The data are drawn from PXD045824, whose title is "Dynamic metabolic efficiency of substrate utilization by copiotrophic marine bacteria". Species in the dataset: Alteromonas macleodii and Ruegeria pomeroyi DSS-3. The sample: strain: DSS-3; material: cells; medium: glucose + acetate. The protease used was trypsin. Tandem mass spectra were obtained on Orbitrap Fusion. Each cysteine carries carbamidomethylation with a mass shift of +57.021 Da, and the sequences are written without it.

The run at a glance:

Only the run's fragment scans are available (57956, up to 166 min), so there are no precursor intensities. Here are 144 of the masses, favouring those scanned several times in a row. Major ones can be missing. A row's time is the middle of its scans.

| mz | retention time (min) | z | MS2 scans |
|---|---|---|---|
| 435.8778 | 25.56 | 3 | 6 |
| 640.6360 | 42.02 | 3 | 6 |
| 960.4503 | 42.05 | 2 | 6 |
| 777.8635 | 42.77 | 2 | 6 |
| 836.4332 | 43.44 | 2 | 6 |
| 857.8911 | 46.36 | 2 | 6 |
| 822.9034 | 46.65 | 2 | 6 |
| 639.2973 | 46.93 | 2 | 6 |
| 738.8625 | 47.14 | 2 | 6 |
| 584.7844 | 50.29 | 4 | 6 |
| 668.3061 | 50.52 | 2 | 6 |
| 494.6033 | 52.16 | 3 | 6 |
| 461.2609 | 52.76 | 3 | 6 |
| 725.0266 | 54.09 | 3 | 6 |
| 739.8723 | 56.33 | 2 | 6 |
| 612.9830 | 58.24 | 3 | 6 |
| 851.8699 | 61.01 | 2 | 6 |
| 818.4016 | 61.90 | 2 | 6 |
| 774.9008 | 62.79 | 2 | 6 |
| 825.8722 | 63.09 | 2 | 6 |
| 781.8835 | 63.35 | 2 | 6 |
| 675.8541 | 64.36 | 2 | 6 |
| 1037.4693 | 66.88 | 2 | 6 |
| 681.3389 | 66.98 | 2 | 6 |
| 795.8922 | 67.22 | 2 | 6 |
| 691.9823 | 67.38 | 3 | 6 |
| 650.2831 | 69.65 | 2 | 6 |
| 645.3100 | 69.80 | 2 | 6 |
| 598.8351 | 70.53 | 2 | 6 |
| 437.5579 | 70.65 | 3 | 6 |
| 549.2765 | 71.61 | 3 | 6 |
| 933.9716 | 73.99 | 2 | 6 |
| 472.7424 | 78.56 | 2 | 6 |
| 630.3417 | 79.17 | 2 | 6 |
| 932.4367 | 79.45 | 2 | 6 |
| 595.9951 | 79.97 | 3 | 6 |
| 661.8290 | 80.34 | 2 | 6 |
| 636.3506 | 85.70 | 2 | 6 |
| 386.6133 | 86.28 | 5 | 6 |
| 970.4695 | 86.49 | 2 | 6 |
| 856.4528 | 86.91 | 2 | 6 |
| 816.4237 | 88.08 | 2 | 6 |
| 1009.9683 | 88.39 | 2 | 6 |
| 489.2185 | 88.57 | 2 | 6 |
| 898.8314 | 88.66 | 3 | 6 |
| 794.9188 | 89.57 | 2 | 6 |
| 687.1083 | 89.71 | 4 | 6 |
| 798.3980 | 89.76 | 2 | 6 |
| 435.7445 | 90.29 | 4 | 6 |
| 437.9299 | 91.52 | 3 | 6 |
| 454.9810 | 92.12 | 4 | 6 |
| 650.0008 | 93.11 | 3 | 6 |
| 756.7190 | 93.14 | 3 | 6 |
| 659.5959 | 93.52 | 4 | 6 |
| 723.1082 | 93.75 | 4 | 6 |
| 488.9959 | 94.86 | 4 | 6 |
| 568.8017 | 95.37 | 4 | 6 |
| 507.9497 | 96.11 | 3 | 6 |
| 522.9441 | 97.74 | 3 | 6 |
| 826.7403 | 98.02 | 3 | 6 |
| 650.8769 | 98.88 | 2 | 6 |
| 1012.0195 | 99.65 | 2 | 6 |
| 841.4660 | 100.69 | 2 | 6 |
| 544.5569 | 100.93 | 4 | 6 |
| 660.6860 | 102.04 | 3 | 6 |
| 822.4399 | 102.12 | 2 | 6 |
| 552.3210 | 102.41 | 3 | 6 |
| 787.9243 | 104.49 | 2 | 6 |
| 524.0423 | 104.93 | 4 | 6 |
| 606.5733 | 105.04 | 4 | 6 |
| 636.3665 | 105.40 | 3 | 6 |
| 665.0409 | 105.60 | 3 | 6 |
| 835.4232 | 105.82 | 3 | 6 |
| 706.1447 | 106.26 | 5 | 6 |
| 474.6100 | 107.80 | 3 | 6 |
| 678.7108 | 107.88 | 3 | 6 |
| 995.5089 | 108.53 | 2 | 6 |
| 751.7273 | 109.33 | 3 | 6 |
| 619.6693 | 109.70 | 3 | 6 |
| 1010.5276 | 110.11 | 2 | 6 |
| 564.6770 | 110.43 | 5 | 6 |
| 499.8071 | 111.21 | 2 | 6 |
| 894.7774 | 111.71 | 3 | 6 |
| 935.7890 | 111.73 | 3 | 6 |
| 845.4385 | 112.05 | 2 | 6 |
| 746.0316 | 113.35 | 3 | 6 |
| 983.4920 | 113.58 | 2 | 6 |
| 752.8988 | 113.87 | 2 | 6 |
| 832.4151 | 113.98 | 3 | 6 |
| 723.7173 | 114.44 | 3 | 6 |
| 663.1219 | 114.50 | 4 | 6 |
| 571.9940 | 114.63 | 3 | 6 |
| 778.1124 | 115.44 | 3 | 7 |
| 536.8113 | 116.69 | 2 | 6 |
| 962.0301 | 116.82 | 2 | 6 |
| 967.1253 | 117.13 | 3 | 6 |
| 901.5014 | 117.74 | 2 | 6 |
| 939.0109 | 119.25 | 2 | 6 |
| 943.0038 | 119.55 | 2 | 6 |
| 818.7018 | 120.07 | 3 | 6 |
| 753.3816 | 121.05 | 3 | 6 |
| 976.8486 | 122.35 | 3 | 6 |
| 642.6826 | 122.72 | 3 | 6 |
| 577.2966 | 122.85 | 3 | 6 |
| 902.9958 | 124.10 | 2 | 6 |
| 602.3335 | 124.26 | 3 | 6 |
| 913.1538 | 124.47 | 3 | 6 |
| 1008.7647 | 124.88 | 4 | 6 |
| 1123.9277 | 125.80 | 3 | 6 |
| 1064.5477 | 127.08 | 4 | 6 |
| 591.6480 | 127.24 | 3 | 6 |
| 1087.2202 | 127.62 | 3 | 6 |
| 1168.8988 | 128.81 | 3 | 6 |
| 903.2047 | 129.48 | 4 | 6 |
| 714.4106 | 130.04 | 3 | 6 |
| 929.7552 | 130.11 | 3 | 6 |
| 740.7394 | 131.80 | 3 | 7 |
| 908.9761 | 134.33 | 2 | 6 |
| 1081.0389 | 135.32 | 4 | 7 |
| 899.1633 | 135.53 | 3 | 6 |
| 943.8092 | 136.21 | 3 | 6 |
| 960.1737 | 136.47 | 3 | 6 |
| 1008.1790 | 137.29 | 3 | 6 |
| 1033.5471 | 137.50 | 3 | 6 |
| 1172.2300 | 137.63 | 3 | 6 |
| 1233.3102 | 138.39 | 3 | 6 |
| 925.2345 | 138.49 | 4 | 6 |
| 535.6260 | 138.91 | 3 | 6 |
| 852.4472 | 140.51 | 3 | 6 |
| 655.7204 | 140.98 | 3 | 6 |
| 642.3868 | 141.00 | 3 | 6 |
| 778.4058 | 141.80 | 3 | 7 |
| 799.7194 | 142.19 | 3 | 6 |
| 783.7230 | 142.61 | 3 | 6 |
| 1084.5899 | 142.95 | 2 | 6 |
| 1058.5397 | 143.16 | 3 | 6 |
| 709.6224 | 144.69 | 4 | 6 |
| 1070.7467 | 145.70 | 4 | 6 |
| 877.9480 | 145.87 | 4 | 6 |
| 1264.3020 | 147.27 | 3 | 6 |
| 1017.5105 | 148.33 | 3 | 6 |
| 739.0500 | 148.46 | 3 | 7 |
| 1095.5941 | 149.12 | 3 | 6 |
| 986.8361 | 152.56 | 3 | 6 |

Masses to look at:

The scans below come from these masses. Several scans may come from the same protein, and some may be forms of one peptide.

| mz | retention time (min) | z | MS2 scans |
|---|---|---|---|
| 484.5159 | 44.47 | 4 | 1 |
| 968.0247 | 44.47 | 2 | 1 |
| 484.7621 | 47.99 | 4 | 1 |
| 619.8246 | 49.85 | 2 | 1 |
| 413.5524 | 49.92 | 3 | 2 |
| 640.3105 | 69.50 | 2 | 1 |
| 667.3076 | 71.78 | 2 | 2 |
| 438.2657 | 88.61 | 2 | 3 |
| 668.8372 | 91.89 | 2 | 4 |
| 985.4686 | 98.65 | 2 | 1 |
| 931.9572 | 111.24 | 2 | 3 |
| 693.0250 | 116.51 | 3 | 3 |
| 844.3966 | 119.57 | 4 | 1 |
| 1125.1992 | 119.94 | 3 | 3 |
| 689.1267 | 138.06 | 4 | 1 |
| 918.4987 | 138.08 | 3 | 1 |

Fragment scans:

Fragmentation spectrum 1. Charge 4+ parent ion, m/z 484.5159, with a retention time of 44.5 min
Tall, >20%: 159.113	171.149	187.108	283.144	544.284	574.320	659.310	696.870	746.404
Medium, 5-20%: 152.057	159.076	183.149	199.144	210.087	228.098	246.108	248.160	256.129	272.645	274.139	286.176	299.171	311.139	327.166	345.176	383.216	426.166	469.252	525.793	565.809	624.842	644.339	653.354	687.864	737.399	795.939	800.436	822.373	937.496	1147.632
Fragment annotation:
159.08 → b2
159.11 → internal-SV-CO
171.15 → internal-VV-CO
187.11 → internal-SV
199.14 → internal-VV
228.10 → b3-H2O
246.11 → b3
248.16 → y2
256.13 → internal-GTP
274.14 → internal-SSV
286.18 → internal-SVV
327.17 → b4-H2O
345.18 → b4
383.22 → y10³⁺
469.25 → y8²⁺
525.79 → y9²⁺
565.81 → y10-NH3²⁺
574.32 → y10²⁺
624.84 → y11²⁺
644.34 → y6
653.35 → y12²⁺
687.86 → y13-H2O²⁺
696.87 → y13²⁺
737.40 → y14-H2O²⁺
746.40 → y14²⁺
795.94 → y15²⁺
800.44 → y7
937.50 → y8
1147.63 → y10
Interpretation: ASSVVVSGTPIHRPNGQTK (confidence 99%)
Protein: fumarylacetoacetase (hmgB, Q5LVL5)

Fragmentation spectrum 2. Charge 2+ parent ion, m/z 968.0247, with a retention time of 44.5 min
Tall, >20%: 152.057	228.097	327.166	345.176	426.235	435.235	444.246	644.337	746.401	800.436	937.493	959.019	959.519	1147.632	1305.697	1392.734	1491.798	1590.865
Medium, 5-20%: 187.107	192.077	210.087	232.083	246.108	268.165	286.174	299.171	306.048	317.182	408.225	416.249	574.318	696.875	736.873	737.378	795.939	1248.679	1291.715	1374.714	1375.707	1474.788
Same neutral mass as scan 1, at another charge and at about the same time. The peaks in common include scan 1's y6, y7, y8, y10, y10²⁺, y13²⁺, y14²⁺ and y15²⁺.
Fragment annotation:
187.11 → internal-SV
228.10 → b3-H2O
246.11 → b3
268.17 → internal-SVV-H2O
286.17 → internal-SVV
317.18 → a4
327.17 → b4-H2O
345.18 → b4
416.25 → a5
426.24 → b5-H2O
444.25 → b5
574.32 → y10²⁺
644.34 → y6
696.88 → y13²⁺
746.40 → y14²⁺
795.94 → y15²⁺
800.44 → y7
937.49 → y8
959.02 → prec-H2O²⁺
959.52 → prec-NH3²⁺
1147.63 → y10
1248.68 → y11
1291.72 → b13
1305.70 → y12
1374.71 → y13-H2O
1375.71 → y13-NH3
1392.73 → y13
1474.79 → y14-NH3
1491.80 → y14
1590.87 → y15
Interpretation: ASSVVVSGTPIHRPNGQTK (confidence 99%)
Protein: fumarylacetoacetase (hmgB, Q5LVL5)

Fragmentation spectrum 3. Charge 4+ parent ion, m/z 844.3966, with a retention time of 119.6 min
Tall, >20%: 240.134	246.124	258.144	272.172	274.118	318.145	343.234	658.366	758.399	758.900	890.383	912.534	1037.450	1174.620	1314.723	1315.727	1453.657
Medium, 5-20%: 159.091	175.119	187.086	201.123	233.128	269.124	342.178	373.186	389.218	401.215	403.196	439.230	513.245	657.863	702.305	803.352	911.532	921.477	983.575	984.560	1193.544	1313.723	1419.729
Fragment annotation:
159.09 → immonium W
175.12 → y1
240.13 → internal-VAS-H2O
246.12 → a2
258.14 → internal-VAS
272.17 → y2
274.12 → b2
318.15 → internal-PYG
342.18 → internal-PFP
373.19 → b3
401.22 → y3
513.25 → b5-H2O
702.31 → y6
803.35 → y7
890.38 → y8
1037.45 → y9
1193.54 → y11
1453.66 → y13
Interpretation: SWVASANSANHPFPLN(+0.98)NLPYGVFSTGEDEPR (confidence 20%); or SWVASANSAN(+0.98)HPFPLNNLPYGVFSTGEDEPR (confidence 20%); or SWVASAN(+0.98)SANHPFPLNNLPYGVFSTGEDEPR (confidence 20%); or SWVASANSANHPFPLNN(+0.98)LPYGVFSTGEDEPR (confidence 20%)
Positional isomers that this scan does not fully resolve.
Protein: fumarylacetoacetase (hmgB, Q5LVL5)

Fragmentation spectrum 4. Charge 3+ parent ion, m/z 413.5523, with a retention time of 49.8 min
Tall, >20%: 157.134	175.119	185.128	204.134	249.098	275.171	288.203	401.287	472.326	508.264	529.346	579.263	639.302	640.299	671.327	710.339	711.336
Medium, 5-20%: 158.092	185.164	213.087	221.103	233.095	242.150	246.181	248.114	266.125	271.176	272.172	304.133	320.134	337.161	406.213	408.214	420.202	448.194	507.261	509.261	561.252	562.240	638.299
Fragment annotation:
157.13 → internal-AI-CO
158.09 → y1-NH3
175.12 → y1
185.13 → internal-AI
242.15 → internal-GAI
248.11 → b2-H2O
249.10 → b2-NH3
266.13 → b2
271.18 → y2-NH3
288.20 → y2
320.13 → b3-NH3
337.16 → b3
401.29 → y3
448.19 → b4-NH3
472.33 → y4
529.35 → y5
561.25 → b5-H2O
562.24 → b5-NH3
579.26 → b5
Interpretation: QHAQNMGAILR (confidence 99%)
Protein: fumarylacetoacetase (hmgB, Q5LVL5)

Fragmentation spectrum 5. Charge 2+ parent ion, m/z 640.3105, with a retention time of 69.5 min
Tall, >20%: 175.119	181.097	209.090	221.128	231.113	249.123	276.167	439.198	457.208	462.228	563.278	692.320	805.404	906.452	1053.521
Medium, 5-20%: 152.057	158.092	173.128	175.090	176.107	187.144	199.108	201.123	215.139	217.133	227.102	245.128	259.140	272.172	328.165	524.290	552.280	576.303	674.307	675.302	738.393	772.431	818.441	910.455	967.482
Fragment annotation:
158.09 → y1-NH3
175.12 → y1
187.14 → internal-TL-CO
199.11 → a2
209.09 → b2-H2O
215.14 → internal-TL
217.13 → internal-PF-CO
221.13 → internal-FT-CO
227.10 → b2
231.11 → internal-FT-H2O
245.13 → internal-PF
249.12 → internal-FT
259.14 → y2-NH3
276.17 → y2
457.21 → b4-H2O
462.23 → y4
563.28 → y5
674.31 → y6-H2O
692.32 → y6
805.40 → y7
906.45 → y8
1053.52 → y9
Interpretation: EPFTLETGETR (confidence 99%)
Protein: fumarylacetoacetase (hmgB, Q5LVL5)

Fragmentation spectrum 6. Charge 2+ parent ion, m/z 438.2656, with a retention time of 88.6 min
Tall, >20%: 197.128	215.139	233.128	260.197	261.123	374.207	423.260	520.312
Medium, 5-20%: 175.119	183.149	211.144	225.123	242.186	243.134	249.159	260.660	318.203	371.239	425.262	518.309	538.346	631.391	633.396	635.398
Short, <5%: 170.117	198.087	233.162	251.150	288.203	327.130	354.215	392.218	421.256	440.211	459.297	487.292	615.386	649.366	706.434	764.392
Fragment annotation:
183.15 → internal-LP-CO
211.14 → internal-LP
215.14 → a2
225.12 → b2-H2O
233.13 → internal-PY-CO
242.19 → y2-H2O
243.13 → b2
260.20 → y2
260.66 → y4²⁺
261.12 → internal-PY
374.21 → internal-LPY
423.26 → y3
487.29 → internal-LLPY
520.31 → y4
633.40 → y5
Interpretation: ELLPYLK (confidence 99%)
Protein: fumarylacetoacetase (hmgB, Q5LVL5)

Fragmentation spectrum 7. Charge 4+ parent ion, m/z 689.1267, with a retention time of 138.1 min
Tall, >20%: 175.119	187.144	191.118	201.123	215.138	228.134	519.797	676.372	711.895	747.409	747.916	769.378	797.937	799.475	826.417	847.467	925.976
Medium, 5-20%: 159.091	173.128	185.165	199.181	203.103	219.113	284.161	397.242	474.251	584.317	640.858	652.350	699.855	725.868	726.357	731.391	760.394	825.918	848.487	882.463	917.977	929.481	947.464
Fragment annotation:
159.09 → immonium W
175.12 → y1
191.12 → a2
219.11 → b2
284.16 → y5²⁺
519.80 → y9²⁺
584.32 → y10²⁺
640.86 → y11²⁺
676.37 → y12²⁺
711.90 → y13²⁺
747.41 → y14²⁺
747.92 → y14²⁺+i
797.94 → y15²⁺
847.47 → y16²⁺
947.46 → b9
Interpretation: AFGTSISPWIVTAAALEPFRAPTPPR (confidence 90%)
Protein: fumarylacetoacetase (hmgB, Q5LVL5)

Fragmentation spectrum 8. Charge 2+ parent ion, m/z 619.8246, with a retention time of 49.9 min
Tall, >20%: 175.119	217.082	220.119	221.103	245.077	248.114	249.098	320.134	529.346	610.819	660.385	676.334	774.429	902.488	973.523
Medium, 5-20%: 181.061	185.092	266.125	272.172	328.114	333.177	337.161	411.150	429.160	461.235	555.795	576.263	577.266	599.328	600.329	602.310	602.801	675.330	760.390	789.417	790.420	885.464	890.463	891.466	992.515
Same neutral mass as scan 4, in a different charge state and at about the same time. Recurring here: that scan's b2, b3, y1 and y5.
Fragment annotation:
175.12 → y1
248.11 → b2-H2O
249.10 → b2-NH3
266.13 → b2
320.13 → b3-NH3
337.16 → b3
529.35 → y5
555.80 → y10²⁺
610.82 → prec-H2O²⁺
660.39 → y6
774.43 → y7
885.46 → y8-NH3
902.49 → y8
973.52 → y9
Interpretation: QHAQNMGAILR (confidence 99%)
Protein: fumarylacetoacetase (hmgB, Q5LVL5)

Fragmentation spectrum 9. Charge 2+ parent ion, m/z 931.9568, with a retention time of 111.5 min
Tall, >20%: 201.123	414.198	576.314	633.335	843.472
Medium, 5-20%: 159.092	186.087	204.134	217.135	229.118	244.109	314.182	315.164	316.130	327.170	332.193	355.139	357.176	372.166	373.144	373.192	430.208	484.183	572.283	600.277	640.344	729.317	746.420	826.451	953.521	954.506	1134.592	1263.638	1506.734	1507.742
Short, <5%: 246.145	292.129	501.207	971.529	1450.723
Fragment annotation:
159.09 → immonium W
186.09 → internal-QG
201.12 → a2
204.13 → y2
229.12 → b2
244.11 → internal-GW
292.13 → internal-YQ
314.18 → y3-H2O
315.16 → y3-NH3
316.13 → internal-WE
332.19 → y3
357.18 → b3
372.17 → internal-QGW
414.20 → b4
430.21 → internal-GPFQ
501.21 → internal-QGWE
572.28 → a5
576.31 → y5
600.28 → b5
633.34 → y6
640.34 → internal-PLGPFQ
729.32 → b6
746.42 → y7
826.45 → y8-NH3
843.47 → y8
954.51 → y9-NH3
971.53 → y9
1134.59 → y10
1263.64 → y11
1506.73 → y13
1507.74 → y13+i
Interpretation: DIQGWEYQPLGPFQGK (confidence 99%)
Protein: fumarylacetoacetase (hmgB, Q5LVL5)

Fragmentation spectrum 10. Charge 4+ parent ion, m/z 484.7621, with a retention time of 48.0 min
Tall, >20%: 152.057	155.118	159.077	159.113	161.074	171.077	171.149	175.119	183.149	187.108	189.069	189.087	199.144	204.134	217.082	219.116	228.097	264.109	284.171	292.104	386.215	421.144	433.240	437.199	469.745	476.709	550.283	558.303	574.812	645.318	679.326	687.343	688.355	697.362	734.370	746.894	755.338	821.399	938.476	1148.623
Relative to scan 2, the neutral mass is about 0.98 Da heavier. Shifted by that mass, divided by the ion's charge: that scan's y6 to 645.32, y8 to 938.48, y10 to 1148.62, y10²⁺ to 574.81, y13²⁺ to 697.36.
Fragment annotation:
159.08 → b2
228.10 → b3-H2O
433.24 → y4
469.75 → y8²⁺
574.81 → y10²⁺
645.32 → y6
688.36 → y13-H2O²⁺
697.36 → y13²⁺
746.89 → y14²⁺
938.48 → y8
1148.62 → y10
Interpretation: ASSVVVSGTPIHRPN(+0.98)GQTK (confidence 85%)
Protein: fumarylacetoacetase (hmgB, Q5LVL5)

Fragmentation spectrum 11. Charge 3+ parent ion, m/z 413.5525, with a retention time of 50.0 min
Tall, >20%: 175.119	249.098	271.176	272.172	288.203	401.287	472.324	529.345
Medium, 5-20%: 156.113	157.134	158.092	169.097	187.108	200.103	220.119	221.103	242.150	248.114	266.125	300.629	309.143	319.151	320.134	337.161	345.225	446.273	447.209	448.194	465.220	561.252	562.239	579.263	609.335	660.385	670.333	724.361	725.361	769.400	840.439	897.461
Same precursor as scan 4 and at about the same time. The peaks in common include that scan's b2, b3, b5, y1, y2, y3, y4 and y5.
Fragment annotation:
158.09 → y1-NH3
175.12 → y1
200.10 → internal-AQ
242.15 → internal-GAI
248.11 → b2-H2O
249.10 → b2-NH3
266.13 → b2
271.18 → y2-NH3
288.20 → y2
319.15 → b3-H2O
320.13 → b3-NH3
337.16 → b3
401.29 → y3
447.21 → b4-H2O
448.19 → b4-NH3
465.22 → b4
472.32 → y4
529.35 → y5
561.25 → b5-H2O
562.24 → b5-NH3
579.26 → b5
660.39 → y6
Interpretation: QHAQNMGAILR (confidence 99%)
Protein: fumarylacetoacetase (hmgB, Q5LVL5)

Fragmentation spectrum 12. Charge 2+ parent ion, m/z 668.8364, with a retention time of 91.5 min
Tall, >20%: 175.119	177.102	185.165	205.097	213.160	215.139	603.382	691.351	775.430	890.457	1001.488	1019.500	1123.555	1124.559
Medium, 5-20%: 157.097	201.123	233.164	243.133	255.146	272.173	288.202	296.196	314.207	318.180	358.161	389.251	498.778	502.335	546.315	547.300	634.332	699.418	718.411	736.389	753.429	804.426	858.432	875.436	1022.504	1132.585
Fragment annotation:
175.12 → y1
177.10 → a2
205.10 → b2
215.14 → internal-TL
243.13 → internal-IE
288.20 → y2
318.18 → b3
358.16 → internal-IED
389.25 → y3
502.34 → y4
603.38 → y5
718.41 → y6
775.43 → y7
890.46 → y8
1001.49 → y9-H2O
1019.50 → y9
1132.59 → y10
Interpretation: GFIEDGDTLTLR (confidence 90%)
Protein: fumarylacetoacetase (hmgB, Q5LVL5)
Apparently also in the isolation window: IVTMSLGSGFAPR, 2+, precursor 668.36. Ions: b2 213.16, y2 272.17, b3 314.21, y5 547.30, y6 634.33, y7 691.35, y10 1022.50, y11 1123.56

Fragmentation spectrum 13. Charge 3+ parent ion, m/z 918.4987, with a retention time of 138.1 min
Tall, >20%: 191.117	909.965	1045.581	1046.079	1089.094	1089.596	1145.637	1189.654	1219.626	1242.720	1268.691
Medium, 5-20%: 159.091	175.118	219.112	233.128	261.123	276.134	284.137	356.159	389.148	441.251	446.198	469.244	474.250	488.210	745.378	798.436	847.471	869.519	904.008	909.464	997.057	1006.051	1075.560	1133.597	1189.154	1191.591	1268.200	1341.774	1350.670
Same neutral mass as scan 7, in a different charge state and at about the same time. Shared peaks include scan 7's b2, y1 and y16²⁺.
Fragment annotation:
159.09 → immonium W
175.12 → y1
191.12 → a2
219.11 → b2
276.13 → b3
446.20 → b5-H2O
847.47 → y16²⁺
904.01 → y17²⁺
997.06 → y18²⁺
1045.58 → y19²⁺
1046.08 → y19²⁺+i
1089.09 → y20²⁺
1089.60 → y20²⁺+i
1133.60 → b22-H2O²⁺
1145.64 → y21²⁺
1189.15 → y22²⁺
1189.65 → y22²⁺+i
Interpretation: AFGTSISPWIVTAAALEPFRAPTPPR (confidence 90%)
Protein: fumarylacetoacetase (hmgB, Q5LVL5)

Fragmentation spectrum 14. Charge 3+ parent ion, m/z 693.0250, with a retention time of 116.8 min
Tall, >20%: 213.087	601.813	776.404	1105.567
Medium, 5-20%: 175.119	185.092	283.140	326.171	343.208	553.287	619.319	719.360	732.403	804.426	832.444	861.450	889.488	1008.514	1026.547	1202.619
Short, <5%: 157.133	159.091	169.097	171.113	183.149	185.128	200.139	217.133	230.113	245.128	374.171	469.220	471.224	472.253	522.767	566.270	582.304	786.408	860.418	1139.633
Fragment annotation:
159.09 → immonium W
175.12 → y1
283.14 → internal-PAN
326.17 → internal-PDL
469.22 → internal-PANW
566.27 → y5
582.30 → internal-PANWL
719.36 → internal-PANWLH
776.40 → y7
804.43 → y14²⁺
889.49 → y8
1026.55 → y9
1139.63 → y10
Interpretation: GSPDLPANWLHIPIGYNGR (confidence 90%)
Protein: fumarylacetoacetase (hmgB, Q5LVL5)
Apparently also in the isolation window: IAPPFELFEPAR, 2+, precursor 693.87. Ions: b2 185.13, y3 343.21, y4 472.25, y5 619.32, y6 732.40, y7 861.45, y8 1008.51, y9 1105.57, y10 1202.62

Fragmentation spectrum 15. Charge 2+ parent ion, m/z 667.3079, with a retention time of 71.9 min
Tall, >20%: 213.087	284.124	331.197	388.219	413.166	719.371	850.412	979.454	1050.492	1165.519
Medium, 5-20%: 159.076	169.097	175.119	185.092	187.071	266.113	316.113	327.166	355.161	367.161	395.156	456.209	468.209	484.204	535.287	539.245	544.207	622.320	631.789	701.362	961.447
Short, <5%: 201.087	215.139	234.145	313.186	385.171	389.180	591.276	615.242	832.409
Fragment annotation:
159.08 → internal-DA-CO
169.10 → b2
185.09 → internal-PS
187.07 → internal-DA
201.09 → internal-AE
213.09 → internal-PD
234.15 → y2
266.11 → b3-H2O
284.12 → b3
313.19 → y3-H2O
316.11 → internal-DAE
327.17 → a4
331.20 → y3
355.16 → b4
388.22 → y4
389.18 → internal-PSFG
413.17 → internal-PDAE
456.21 → a5
484.20 → b5
535.29 → y5
544.21 → internal-PDAEM
615.24 → b6
622.32 → y6
631.79 → y12²⁺
701.36 → y7-H2O
719.37 → y7
832.41 → y8-H2O
850.41 → y8
961.45 → y9-H2O
979.45 → y9
1050.49 → y10
1165.52 → y11
Interpretation: APDAEMPSFGPSK (confidence 99%)
Protein: fumarylacetoacetase (hmgB, Q5LVL5)

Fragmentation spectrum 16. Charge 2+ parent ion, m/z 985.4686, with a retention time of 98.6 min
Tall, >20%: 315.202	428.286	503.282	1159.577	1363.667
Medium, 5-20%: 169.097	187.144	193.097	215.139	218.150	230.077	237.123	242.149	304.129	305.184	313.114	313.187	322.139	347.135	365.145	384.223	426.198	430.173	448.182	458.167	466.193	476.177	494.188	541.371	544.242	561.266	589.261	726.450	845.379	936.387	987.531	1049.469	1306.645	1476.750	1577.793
Fragment annotation:
169.10 → internal-PA
187.14 → internal-TI-CO
215.14 → internal-TI
218.15 → y2
230.08 → b3
242.15 → internal-QI
304.13 → internal-GYT-H2O
315.20 → y3
322.14 → internal-GYT
428.29 → y4
466.19 → a5
476.18 → b5-H2O
494.19 → b5
541.37 → y5
589.26 → b6-H2O
726.45 → y7
987.53 → y9
1159.58 → y11
1306.65 → y12
1363.67 → y13
1476.75 → y14
1577.79 → y15
Interpretation: GDGYTIGFGDCTGQILPAK (confidence 99%)
Protein: fumarylacetoacetase (hmgB, Q5LVL5)

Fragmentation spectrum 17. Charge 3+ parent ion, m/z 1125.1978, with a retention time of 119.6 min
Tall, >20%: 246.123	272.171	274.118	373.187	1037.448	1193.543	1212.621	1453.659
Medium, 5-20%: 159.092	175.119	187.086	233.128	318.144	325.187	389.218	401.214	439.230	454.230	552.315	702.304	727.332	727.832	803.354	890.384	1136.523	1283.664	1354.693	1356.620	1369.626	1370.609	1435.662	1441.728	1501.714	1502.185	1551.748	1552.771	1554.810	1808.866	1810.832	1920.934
Fragment annotation:
159.09 → immonium W
175.12 → y1
246.12 → a2
272.17 → y2
274.12 → b2
318.14 → internal-PYG
325.19 → internal-PLN
373.19 → b3
401.21 → y3
439.23 → internal-PLNN
552.32 → internal-PLNNL
702.30 → y6
727.33 → y13²⁺
727.83 → y13²⁺+i
890.38 → y8
1037.45 → y9
1136.52 → y10
1193.54 → y11
1369.63 → b13
1453.66 → y13
1920.93 → b18
Interpretation: SWVASANSANHPFPLNNLPYGVFSTGEDEPR (confidence 90%)
Protein: fumarylacetoacetase (hmgB, Q5LVL5)

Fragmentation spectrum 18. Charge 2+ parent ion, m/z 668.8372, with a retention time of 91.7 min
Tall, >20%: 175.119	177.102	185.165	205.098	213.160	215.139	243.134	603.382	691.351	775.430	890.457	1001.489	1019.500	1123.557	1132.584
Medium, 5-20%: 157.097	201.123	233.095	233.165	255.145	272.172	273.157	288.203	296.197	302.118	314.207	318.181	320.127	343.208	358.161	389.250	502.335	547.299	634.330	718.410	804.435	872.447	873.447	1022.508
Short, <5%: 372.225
The same precursor as scan 12 and at about the same time. Shared peaks include that scan's y3, y4, y5, y6, y7, y8, y9 and y10.
Fragment annotation:
175.12 → y1
177.10 → a2
205.10 → b2
215.14 → internal-TL
243.13 → internal-IE
288.20 → y2
318.18 → b3
358.16 → internal-IED
372.23 → y3-NH3
389.25 → y3
502.34 → y4
603.38 → y5
718.41 → y6
775.43 → y7
872.45 → y8-H2O
890.46 → y8
1001.49 → y9-H2O
1019.50 → y9
1132.58 → y10
Interpretation: GFIEDGDTLTLR (confidence 90%)
Protein: fumarylacetoacetase (hmgB, Q5LVL5)
Apparently also in the isolation window: IVTMSLGSGFAPR, 2+, precursor 668.36. Ions: b2 213.16, y2 272.17, b3 314.21, y3 343.21, y5 547.30, y6 634.33, y7 691.35, y8 804.44, y10 1022.51, y11 1123.56

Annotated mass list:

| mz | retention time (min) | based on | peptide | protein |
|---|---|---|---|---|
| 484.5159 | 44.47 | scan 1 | ASSVVVSGTPIHRPNGQTK | hmgB |
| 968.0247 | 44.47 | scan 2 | ASSVVVSGTPIHRPNGQTK | hmgB |
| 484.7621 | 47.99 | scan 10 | ASSVVVSGTPIHRPN(+0.98)GQTK | hmgB |
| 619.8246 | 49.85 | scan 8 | QHAQNMGAILR | hmgB |
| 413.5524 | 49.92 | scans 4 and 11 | QHAQNMGAILR | hmgB |
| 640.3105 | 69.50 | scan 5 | EPFTLETGETR | hmgB |
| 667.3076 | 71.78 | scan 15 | APDAEMPSFGPSK | hmgB |
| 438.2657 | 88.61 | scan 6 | ELLPYLK | hmgB |
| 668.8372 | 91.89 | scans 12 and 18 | GFIEDGDTLTLR | hmgB |
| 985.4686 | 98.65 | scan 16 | GDGYTIGFGDCTGQILPAK | hmgB |
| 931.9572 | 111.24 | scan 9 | DIQGWEYQPLGPFQGK | hmgB |
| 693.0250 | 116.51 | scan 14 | GSPDLPANWLHIPIGYNGR | hmgB |
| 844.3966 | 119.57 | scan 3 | SWVASANSANHPFPLN(+0.98)NLPYGVFSTGEDEPR (site uncertain) | hmgB |
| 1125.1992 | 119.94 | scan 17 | SWVASANSANHPFPLNNLPYGVFSTGEDEPR | hmgB |
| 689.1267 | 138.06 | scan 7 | AFGTSISPWIVTAAALEPFRAPTPPR | hmgB |
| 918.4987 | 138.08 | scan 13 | AFGTSISPWIVTAAALEPFRAPTPPR | hmgB |

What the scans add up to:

- Scans 1, 2, 3, 4, 5, 6, 7, 8, 9, 10, 11, 12, 13, 14, 15, 16, 17 and 18: 11 peptides of fumarylacetoacetase (hmgB, Q5LVL5). These scans cover residues 6-36, 131-192, 236-277, 280-286, 369-391 and 396-414 of its 417 residues.